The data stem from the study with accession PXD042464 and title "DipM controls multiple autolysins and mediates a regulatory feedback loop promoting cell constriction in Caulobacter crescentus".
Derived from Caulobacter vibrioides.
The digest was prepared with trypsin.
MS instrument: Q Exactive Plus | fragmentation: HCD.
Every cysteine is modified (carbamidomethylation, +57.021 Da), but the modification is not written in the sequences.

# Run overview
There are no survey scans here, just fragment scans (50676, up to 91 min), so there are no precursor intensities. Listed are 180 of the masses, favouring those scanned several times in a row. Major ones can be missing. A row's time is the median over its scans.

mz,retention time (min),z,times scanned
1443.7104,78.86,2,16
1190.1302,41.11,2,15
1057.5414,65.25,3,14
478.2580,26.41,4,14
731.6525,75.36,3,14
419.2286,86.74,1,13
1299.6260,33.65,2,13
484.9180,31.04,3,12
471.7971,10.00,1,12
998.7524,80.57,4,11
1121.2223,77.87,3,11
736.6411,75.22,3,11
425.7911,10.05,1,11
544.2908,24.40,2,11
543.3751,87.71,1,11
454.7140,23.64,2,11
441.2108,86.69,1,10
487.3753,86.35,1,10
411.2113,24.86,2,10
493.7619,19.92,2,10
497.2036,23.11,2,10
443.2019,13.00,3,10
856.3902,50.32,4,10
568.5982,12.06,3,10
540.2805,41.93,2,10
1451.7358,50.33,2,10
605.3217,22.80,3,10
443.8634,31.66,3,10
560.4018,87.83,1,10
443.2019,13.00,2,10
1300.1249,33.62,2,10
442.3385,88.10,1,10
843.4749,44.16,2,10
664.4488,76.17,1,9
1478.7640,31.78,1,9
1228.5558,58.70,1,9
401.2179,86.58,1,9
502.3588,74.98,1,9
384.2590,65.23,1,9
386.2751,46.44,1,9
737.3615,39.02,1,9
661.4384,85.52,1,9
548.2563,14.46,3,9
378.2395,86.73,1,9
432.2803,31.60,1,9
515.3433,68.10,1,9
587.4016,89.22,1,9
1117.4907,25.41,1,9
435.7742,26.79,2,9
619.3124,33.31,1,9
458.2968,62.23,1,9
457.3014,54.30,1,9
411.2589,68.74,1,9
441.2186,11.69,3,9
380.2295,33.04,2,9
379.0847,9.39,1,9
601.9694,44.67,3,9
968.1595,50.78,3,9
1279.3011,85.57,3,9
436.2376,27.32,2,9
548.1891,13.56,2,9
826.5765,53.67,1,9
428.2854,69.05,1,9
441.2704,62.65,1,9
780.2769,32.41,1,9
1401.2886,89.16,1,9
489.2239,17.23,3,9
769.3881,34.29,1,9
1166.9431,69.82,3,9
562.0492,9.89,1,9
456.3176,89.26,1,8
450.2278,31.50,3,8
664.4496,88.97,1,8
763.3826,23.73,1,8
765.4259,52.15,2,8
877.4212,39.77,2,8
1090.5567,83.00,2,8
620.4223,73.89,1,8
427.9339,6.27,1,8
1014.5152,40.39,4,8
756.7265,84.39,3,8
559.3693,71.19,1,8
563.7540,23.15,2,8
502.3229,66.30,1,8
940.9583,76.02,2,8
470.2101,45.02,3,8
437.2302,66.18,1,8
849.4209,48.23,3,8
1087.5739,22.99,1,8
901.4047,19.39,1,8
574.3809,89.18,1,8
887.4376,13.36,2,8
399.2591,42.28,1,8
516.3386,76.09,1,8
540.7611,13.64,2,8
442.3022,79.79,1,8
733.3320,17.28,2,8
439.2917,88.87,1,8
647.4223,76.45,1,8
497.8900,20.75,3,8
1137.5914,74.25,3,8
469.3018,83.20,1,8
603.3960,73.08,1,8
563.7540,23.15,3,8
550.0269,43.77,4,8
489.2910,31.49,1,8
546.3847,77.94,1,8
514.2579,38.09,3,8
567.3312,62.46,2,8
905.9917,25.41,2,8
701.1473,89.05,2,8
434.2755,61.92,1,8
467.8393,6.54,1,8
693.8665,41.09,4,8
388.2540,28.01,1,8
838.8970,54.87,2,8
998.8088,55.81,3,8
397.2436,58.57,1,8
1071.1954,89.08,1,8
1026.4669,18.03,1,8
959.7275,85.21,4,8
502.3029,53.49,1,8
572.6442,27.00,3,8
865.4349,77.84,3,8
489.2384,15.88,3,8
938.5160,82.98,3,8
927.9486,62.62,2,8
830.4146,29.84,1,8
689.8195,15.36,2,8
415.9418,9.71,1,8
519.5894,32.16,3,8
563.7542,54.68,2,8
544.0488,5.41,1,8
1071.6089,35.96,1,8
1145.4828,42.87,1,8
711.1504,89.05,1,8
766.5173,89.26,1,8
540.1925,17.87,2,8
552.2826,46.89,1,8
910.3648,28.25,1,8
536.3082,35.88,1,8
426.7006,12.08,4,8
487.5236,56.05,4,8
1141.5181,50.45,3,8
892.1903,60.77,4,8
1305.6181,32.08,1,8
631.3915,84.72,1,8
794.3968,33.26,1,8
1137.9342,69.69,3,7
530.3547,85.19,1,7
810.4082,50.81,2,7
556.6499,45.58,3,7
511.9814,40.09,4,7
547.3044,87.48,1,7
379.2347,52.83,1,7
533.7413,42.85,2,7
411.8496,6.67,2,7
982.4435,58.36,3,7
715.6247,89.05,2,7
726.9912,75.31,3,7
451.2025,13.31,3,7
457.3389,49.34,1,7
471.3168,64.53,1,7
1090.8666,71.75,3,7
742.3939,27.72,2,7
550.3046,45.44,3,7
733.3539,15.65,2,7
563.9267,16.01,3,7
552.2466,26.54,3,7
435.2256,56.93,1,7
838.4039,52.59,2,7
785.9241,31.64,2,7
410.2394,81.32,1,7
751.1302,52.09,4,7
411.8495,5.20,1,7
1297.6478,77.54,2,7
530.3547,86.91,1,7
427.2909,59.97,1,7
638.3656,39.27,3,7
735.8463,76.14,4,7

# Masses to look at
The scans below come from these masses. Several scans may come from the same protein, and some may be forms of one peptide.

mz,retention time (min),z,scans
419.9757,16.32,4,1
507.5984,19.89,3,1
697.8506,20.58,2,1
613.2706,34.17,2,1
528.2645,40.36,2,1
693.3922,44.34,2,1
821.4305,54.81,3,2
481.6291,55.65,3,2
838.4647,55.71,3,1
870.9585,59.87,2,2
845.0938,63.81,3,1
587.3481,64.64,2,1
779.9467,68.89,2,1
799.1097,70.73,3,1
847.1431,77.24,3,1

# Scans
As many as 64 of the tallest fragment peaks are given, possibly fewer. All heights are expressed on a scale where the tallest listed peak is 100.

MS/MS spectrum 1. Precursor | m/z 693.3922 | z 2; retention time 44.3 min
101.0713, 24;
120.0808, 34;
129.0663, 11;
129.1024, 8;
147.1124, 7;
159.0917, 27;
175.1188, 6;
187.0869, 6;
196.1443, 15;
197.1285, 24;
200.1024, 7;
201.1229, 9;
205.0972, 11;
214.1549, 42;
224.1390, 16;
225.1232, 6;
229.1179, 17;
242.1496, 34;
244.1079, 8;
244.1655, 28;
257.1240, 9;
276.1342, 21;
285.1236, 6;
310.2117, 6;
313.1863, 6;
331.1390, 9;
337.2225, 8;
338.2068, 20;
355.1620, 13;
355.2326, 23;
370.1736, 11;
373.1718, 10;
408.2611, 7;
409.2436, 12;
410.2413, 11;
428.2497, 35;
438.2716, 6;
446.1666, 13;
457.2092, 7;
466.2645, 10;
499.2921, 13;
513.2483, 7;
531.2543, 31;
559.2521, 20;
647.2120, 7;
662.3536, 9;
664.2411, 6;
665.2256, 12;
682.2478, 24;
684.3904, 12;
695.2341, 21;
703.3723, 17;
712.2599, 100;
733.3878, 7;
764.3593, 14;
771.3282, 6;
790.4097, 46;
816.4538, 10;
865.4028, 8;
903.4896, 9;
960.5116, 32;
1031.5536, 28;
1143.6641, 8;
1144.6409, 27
Marked peaks:
- 101.0713: a1
- 129.0663: internal-AG
- 129.1024: y1-H2O
- 147.1124: y1
- 214.1549: a2
- 224.1390: b2-H2O
- 225.1232: b2-NH3
- 242.1496: b2
- 244.1655: y2
- 313.1863: y3-H2O
- 337.2225: b3-H2O
- 338.2068: b3-NH3
- 355.2326: b3
- 408.2611: b4-H2O
- 409.2436: b4-NH3
- 410.2413: y4-H2O
- 428.2497: y4
- 466.2645: b5-NH3
- 499.2921: y5
- 662.3536: y6
- 684.3904: parent-H2O^2
- 733.3878: y7
- 790.4097: y8
- 903.4896: y9
- 960.5116: y10
- 1031.5536: y11
- 1144.6409: y12
Best match: QLLAGIGAYAPSPK 0.99

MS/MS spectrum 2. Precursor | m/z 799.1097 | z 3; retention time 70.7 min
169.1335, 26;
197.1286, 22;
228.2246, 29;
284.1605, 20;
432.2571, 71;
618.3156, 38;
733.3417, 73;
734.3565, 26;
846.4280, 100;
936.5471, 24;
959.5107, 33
Marked peaks:
- 169.1335: internal-PV-CO
- 197.1286: internal-PV
- 284.1605: internal-PVS
- 432.2571: y4
- 618.3156: y6
- 733.3417: y7
- 846.4280: y8
- 936.5471: b8-NH3
- 959.5107: y9
Best match: QLKEIDLLPVSEALLDADGISR 0.60

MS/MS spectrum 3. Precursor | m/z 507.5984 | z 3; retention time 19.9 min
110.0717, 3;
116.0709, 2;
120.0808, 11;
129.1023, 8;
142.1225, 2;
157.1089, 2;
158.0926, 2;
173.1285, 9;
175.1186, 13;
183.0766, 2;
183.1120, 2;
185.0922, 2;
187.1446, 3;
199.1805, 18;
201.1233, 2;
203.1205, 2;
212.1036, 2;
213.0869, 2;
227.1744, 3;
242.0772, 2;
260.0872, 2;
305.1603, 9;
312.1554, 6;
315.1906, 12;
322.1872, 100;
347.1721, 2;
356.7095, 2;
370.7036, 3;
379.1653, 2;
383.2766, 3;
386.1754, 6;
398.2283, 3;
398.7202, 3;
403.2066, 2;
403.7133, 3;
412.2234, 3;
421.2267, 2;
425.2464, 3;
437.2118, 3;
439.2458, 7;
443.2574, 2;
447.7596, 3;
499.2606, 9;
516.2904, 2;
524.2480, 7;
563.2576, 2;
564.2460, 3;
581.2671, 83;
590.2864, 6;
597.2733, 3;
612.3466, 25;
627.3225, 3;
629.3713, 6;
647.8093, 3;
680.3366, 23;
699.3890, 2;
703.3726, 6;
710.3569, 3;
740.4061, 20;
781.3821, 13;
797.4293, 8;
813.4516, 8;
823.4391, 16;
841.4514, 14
Marked peaks:
- 120.0808: imm(F)
- 157.1089: y1-H2O
- 158.0926: y1-NH3
- 173.1285: internal-TV-CO
- 175.1186: y1
- 183.1120: internal-TV-H2O
- 199.1805: a2
- 201.1233: internal-TV
- 227.1744: b2
- 242.0772: internal-GSD-H2O
- 260.0872: internal-GSD
- 305.1603: y2-NH3
- 322.1872: y2
- 370.7036: b6^2
- 383.2766: b3
- 386.1754: internal-RND
- 412.2234: b7-H2O^2
- 421.2267: b7^2
- 437.2118: y3
- 499.2606: internal-IRND
- 524.2480: y4
- 563.2576: y5-H2O
- 564.2460: y5-NH3
- 581.2671: y5
- 612.3466: b5
- 647.8093: y11^2
- 680.3366: y6
- 740.4061: b6
- 781.3821: y7
- 813.4516: a7
- 823.4391: b7-H2O
- 841.4514: b7
Best match: LIRNDQTVGSDFR 0.99

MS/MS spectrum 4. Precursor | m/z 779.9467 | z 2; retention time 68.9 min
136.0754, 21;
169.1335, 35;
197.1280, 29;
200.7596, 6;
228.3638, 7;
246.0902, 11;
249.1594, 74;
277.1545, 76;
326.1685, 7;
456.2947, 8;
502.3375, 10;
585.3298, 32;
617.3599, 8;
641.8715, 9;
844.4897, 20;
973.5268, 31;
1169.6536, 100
Marked peaks:
- 136.0754: imm(Y)
- 169.1335: internal-PV-CO
- 197.1280: internal-PV
- 249.1594: a2
- 277.1545: b2
- 326.1685: internal-PVE
- 502.3375: y4
- 585.3298: y10^2
- 617.3599: y5
- 641.8715: y11^2
- 844.4897: y7
- 973.5268: y8
- 1169.6536: y10
Best match: LYLPVENIDLLTR 0.99

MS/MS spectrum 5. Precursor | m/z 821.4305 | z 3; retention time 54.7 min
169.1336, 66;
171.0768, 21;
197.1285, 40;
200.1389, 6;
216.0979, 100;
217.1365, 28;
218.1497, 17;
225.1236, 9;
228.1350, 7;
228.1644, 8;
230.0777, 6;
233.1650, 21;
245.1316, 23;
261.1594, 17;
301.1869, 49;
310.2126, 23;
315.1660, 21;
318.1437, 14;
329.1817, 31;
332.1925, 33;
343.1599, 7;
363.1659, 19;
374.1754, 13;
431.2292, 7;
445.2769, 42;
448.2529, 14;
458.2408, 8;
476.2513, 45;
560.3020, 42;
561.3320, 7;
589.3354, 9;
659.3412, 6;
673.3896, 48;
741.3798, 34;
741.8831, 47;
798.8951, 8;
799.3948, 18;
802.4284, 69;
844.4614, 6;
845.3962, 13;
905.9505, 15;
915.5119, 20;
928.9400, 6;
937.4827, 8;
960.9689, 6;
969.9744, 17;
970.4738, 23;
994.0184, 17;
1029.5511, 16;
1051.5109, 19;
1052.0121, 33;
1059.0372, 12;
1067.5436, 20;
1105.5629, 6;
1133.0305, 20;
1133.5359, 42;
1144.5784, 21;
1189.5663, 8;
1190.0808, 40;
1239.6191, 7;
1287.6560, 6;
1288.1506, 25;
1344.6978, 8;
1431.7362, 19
Marked peaks:
- 200.1389: y2-H2O
- 216.0979: b3
- 218.1497: y2
- 228.1350: internal-NL
- 230.0777: internal-DN
- 233.1650: internal-IF-CO
- 261.1594: internal-IF
- 301.1869: a4
- 315.1660: y3-NH3
- 329.1817: b4
- 332.1925: y3
- 343.1599: internal-LDN
- 445.2769: y4
- 448.2529: a5
- 458.2408: b5-H2O
- 476.2513: b5
- 560.3020: y5
- 589.3354: b6
- 673.3896: y6
- 802.4284: y7
- 915.5119: y8
- 937.4827: y17^2
- 994.0184: y18^2
- 1029.5511: y9
- 1059.0372: y19-NH3^2
- 1067.5436: y19^2
- 1144.5784: y10
- 1344.6978: y12
- 1431.7362: y13
Best match: SGAIFIADKQSSLDNLEIDLNAK 0.99

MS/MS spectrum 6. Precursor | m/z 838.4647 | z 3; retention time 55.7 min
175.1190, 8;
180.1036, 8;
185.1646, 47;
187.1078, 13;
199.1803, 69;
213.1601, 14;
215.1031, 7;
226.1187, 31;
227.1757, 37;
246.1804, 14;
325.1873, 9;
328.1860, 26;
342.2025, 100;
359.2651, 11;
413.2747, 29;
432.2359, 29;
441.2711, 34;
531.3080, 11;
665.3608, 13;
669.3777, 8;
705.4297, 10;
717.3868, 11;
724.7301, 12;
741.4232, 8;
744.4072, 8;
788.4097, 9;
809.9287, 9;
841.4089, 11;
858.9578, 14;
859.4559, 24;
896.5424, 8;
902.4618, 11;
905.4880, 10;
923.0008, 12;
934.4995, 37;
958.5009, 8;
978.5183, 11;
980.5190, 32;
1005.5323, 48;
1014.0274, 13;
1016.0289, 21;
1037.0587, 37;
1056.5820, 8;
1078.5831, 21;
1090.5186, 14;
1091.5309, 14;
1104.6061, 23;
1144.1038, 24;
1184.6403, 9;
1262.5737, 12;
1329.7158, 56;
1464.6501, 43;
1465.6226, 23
Marked peaks:
- 185.1646: internal-VL-CO
- 187.1078: internal-DV-CO
- 199.1803: a2
- 213.1601: internal-VL
- 215.1031: internal-DV
- 226.1187: internal-PQ
- 227.1757: b2
- 246.1804: y2
- 325.1873: internal-PQV
- 328.1860: internal-LDV
- 342.2025: b3
- 359.2651: y3
- 413.2747: a4
- 441.2711: b4
- 665.3608: y13^2
- 669.3777: b6
- 705.4297: y6
- 724.7301: y20^3
- 858.9578: y16^2
- 859.4559: y8-H2O
- 896.5424: b8
- 923.0008: y17^2
- 934.4995: y9
- 978.5183: b18^2
- 980.5190: y18^2
- 1005.5323: y10
- 1014.0274: b19^2
- 1037.0587: y19^2
- 1056.5820: b9
- 1104.6061: y11
- 1144.1038: y21^2
- 1329.7158: y13
Best match: LLDVLDKVCKPQVAGGDFAQLVK 0.99

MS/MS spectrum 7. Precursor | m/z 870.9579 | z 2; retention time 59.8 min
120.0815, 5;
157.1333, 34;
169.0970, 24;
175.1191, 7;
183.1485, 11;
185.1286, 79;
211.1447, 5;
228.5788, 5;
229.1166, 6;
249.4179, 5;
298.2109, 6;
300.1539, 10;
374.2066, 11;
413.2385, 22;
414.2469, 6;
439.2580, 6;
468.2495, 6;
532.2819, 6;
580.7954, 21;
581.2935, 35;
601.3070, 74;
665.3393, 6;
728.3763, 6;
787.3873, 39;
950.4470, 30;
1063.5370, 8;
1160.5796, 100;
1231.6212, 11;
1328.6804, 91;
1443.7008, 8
Marked peaks:
- 157.1333: a2
- 169.0970: internal-PA
- 175.1191: y1
- 183.1485: internal-PL-CO
- 185.1286: b2
- 211.1447: internal-PL
- 229.1166: internal-LD
- 298.2109: b3
- 300.1539: internal-ALD
- 374.2066: internal-PLY
- 413.2385: b4
- 580.7954: y11^2
- 601.3070: y7
- 728.3763: internal-PAPLYW
- 787.3873: y8
- 950.4470: y9
- 1063.5370: y10
- 1160.5796: y11
- 1231.6212: y12
- 1328.6804: y13
- 1443.7008: y14
Best match: LALDPAPLYWPAGSGGR 0.99

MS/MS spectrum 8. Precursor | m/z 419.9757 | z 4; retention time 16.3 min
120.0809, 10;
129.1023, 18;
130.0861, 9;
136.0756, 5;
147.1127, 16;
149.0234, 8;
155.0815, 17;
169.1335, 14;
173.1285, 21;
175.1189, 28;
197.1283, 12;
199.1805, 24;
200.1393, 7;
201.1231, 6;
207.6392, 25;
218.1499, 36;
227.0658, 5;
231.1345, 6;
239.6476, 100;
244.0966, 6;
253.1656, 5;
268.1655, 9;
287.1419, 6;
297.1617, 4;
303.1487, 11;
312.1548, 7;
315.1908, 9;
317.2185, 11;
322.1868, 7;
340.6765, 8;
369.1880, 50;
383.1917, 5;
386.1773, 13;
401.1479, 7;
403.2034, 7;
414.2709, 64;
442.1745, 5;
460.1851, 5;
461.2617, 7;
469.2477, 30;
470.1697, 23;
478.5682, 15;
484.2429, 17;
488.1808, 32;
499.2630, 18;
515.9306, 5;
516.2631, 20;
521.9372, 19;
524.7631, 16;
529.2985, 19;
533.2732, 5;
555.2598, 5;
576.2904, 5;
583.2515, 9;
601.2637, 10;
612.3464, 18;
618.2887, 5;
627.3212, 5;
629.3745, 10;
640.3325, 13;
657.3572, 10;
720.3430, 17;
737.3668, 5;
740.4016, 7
Relative to scan 3, the neutral mass is about 156.10 Da heavier. The peaks in common include that scan's b5, b6 and y1. Shifted by that mass: scan 3's y5 to 737.3668 (y6 here).
Marked peaks:
- 120.0809: imm(F)
- 175.1189: y1
- 199.1805: a2
- 231.1345: y3-NH3^2
- 239.6476: y3^2
- 297.1617: y4^2
- 340.6765: y5^2
- 369.1880: y6^2
- 386.1773: internal-RND
- 461.2617: y3-NH3
- 469.2477: y8^2
- 484.2429: y12^3
- 499.2630: internal-IRND
- 521.9372: y13^3
- 524.7631: y9-NH3^2
- 533.2732: y9^2
- 576.2904: y4-NH3
- 612.3464: b5
- 720.3430: y6-NH3
- 737.3668: y6
- 740.4016: b6
Best match: LIRNDQTVGSDFRR 0.99

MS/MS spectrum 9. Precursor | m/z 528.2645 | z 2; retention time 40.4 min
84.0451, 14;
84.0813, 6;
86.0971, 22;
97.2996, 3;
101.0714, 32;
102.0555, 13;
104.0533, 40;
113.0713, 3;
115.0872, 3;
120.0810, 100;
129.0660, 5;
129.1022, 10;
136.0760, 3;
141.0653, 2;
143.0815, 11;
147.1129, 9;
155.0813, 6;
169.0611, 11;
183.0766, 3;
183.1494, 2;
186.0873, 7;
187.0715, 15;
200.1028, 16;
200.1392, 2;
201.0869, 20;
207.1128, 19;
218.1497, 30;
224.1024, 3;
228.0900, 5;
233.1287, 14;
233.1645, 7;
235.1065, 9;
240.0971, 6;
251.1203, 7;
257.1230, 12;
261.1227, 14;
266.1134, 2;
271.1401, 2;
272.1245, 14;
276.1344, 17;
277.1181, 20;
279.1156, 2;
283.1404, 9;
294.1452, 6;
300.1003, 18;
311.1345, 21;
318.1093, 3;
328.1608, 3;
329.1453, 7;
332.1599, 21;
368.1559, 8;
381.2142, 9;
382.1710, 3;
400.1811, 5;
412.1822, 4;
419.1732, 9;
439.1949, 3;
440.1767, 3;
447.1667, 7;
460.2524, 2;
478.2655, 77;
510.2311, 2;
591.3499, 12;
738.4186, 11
Marked peaks:
- 84.0451: imm(E-H2O)
- 84.0813: imm(K-NH3)
- 86.0971: imm(L/I)
- 102.0555: a1
- 104.0533: imm(M)
- 120.0810: imm(F)
- 129.1022: y1-H2O
- 136.0760: imm(Y)
- 147.1129: y1
- 169.0611: b2-H2O
- 187.0715: b2
- 200.1392: y2-H2O
- 207.1128: internal-YA-CO
- 218.1497: y2
- 233.1287: internal-PY-CO
- 235.1065: internal-YA
- 251.1203: internal-MF-CO
- 261.1227: internal-PY
- 279.1156: internal-MF
- 300.1003: b3-H2O
- 318.1093: b3
- 332.1599: internal-PYA
- 381.2142: y3
- 447.1667: b4-H2O
- 460.2524: y4-H2O
- 478.2655: y4
- 591.3499: y5
- 738.4186: y6
Best match: EGMFIPYAK 0.99

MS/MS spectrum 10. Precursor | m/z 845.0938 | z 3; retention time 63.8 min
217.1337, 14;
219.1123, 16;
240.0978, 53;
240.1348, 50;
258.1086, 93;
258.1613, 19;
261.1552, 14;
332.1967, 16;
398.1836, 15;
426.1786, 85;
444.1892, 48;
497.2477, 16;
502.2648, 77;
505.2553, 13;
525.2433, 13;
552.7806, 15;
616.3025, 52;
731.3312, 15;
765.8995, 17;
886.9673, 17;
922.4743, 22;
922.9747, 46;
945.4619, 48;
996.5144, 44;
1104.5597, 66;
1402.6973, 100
Marked peaks:
- 219.1123: internal-FA
- 240.0978: b2-H2O
- 258.1086: b2
- 261.1552: y2
- 332.1967: internal-FAL
- 426.1786: b3-H2O
- 444.1892: b3
- 502.2648: y5
- 525.2433: b4-H2O
- 616.3025: y6
- 731.3312: y7
- 765.8995: y14^2
- 886.9673: y16^2
- 922.4743: y17^2
- 922.9747: y17^2 13C
- 945.4619: y9
- 1402.6973: y13
Best match: EQWVFALEKPFNVTLDNPGSNK 0.99

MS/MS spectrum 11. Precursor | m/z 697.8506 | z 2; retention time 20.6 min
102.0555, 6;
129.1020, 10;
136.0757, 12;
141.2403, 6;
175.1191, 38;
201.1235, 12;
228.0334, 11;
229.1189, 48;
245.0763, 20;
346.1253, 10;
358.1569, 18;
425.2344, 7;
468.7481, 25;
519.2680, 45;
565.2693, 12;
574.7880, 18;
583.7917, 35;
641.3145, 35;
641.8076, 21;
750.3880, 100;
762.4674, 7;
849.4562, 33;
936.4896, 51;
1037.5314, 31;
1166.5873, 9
Marked peaks:
- 102.0555: imm(E)
- 175.1191: y1
- 201.1235: a2
- 229.1189: b2
- 245.0763: internal-DE
- 346.1253: internal-DET
- 358.1569: b3
- 425.2344: y7^2
- 468.7481: y8^2
- 519.2680: y9^2
- 565.2693: y4
- 574.7880: y10-H2O^2
- 583.7917: y10^2
- 641.3145: y11^2
- 750.3880: y6
- 849.4562: y7
- 936.4896: y8
- 1037.5314: y9
- 1166.5873: y10
Best match: LDETSVGKNFER 0.99

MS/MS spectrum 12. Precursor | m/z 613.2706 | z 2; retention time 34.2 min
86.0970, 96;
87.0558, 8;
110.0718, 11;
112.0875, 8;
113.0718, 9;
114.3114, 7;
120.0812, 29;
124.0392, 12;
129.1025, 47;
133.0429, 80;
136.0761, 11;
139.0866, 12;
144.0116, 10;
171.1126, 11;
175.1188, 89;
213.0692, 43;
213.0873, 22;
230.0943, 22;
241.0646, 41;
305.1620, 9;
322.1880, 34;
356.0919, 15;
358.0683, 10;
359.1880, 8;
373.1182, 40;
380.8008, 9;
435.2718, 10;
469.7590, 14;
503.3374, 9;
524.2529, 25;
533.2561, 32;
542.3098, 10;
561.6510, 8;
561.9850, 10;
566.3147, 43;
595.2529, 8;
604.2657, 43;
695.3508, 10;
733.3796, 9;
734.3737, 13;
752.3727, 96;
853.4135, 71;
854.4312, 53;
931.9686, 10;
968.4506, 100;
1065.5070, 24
Marked peaks:
- 86.0970: imm(L/I)
- 112.0875: imm(R-NH3)
- 120.0812: imm(F)
- 133.0429: a1
- 175.1188: y1
- 213.0873: internal-PD
- 230.0943: a2
- 305.1620: y2-NH3
- 322.1880: y2
- 373.1182: b3
- 435.2718: y3
- 524.2529: y9-H2O^2
- 533.2561: y9^2
- 566.3147: y4
- 604.2657: parent-H2O^2
- 695.3508: y5
- 734.3737: y6-H2O
- 752.3727: y6
- 968.4506: y8
- 1065.5070: y9
Best match: CPDTGEMIFR 0.99

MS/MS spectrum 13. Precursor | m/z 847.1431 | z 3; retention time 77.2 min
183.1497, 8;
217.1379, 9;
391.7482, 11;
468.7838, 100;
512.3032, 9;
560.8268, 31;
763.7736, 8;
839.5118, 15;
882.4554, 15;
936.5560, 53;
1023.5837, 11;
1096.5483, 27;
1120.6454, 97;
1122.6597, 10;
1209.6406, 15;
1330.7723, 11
Marked peaks:
- 391.7482: y7^2
- 468.7838: y9^2
- 512.3032: y10^2
- 560.8268: y11^2
- 839.5118: y8
- 882.4554: b9
- 936.5560: y9
- 1023.5837: y10
- 1096.5483: b11
- 1120.6454: y11
- 1209.6406: b12
- 1330.7723: y13
Best match: TGGPEVLEVVDLPLPSPGPGQILVR 0.90

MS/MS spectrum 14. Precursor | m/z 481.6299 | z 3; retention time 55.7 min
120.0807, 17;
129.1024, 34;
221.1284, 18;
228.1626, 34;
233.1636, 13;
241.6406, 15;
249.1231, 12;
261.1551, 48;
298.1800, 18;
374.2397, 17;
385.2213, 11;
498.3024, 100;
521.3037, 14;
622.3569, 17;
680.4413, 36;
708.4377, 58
Marked peaks:
- 120.0807: imm(F)
- 129.1024: y1-H2O
- 221.1284: internal-TF-CO
- 249.1231: internal-TF
- 261.1551: y2
- 298.1800: b5^2
- 374.2397: y3
- 385.2213: b3
- 498.3024: b4
- 521.3037: y4
- 622.3569: y5
- 680.4413: a6
- 708.4377: b6
Best match: LRDIPIITFINK 0.99

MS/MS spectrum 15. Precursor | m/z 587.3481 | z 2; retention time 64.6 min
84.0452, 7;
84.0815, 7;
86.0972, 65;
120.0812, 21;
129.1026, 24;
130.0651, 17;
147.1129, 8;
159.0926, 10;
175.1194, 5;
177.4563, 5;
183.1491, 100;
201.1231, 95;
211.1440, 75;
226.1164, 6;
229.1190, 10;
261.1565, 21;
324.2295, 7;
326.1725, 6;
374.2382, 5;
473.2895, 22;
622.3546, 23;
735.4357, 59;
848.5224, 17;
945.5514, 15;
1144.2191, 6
Against scan 14, the neutral mass is about 269.19 Da lighter. The peaks in common include scan 14's y2, y3 and y5. Moved by the same mass: scan 14's b4 to 229.1190 (b2 here).
Marked peaks:
- 84.0815: imm(K-NH3)
- 86.0972: imm(L/I)
- 120.0812: imm(F)
- 129.1026: y1-H2O
- 147.1129: y1
- 183.1491: internal-IP-CO
- 201.1231: a2
- 211.1440: internal-IP
- 229.1190: b2
- 261.1565: y2
- 324.2295: internal-IPI
- 326.1725: b3
- 374.2382: y3
- 473.2895: y8^2
- 622.3546: y5
- 735.4357: y6
- 848.5224: y7
Best match: DIPIITFINK 0.99

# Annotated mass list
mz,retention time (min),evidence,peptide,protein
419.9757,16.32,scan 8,LIRNDQTVGSDFRR,Uncharacterized protein (A0A0H3CBW5)
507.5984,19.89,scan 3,LIRNDQTVGSDFR,Uncharacterized protein (A0A0H3CBW5)
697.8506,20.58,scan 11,LDETSVGKNFER,Uncharacterized protein (A0A0H3CBW5)
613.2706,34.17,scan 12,CPDTGEMIFR,accD
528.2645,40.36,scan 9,EGMFIPYAK,prfC
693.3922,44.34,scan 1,QLLAGIGAYAPSPK,prfC
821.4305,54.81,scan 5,SGAIFIADKQSSLDNLEIDLNAK,ExbD-family protein (A0A0H3C4A4)
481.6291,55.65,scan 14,LRDIPIITFINK,prfC
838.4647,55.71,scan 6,LLDVLDKVCKPQVAGGDFAQLVK,Uncharacterized protein (A0A0H3CBW5)
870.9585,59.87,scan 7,LALDPAPLYWPAGSGGR,prfC
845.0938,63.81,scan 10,EQWVFALEKPFNVTLDNPGSNK,Uncharacterized protein (A0A0H3CBW5)
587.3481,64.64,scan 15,DIPIITFINK,prfC
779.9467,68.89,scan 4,LYLPVENIDLLTR,mfd
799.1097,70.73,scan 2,QLKEIDLLPVSEALLDADGISR (uncertain),"mfd, if the peptide is right"
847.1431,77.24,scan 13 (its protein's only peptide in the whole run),TGGPEVLEVVDLPLPSPGPGQILVR,qor (rests on one peptide)

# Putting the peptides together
- Scans 1, 7, 9, 14 and 15: 5 peptides of Peptide chain release factor 3 (prfC, A0A0H3C769). These scans cover residues 131-142, 161-177, 186-194 and 268-281 of its 534 residues.
- Scans 3, 6, 8, 10 and 11: 5 peptides of Uncharacterized protein (CCNA_03557, A0A0H3CBW5). These scans cover residues 94-116, 125-146, 183-196 and 220-231 of its 241 residues.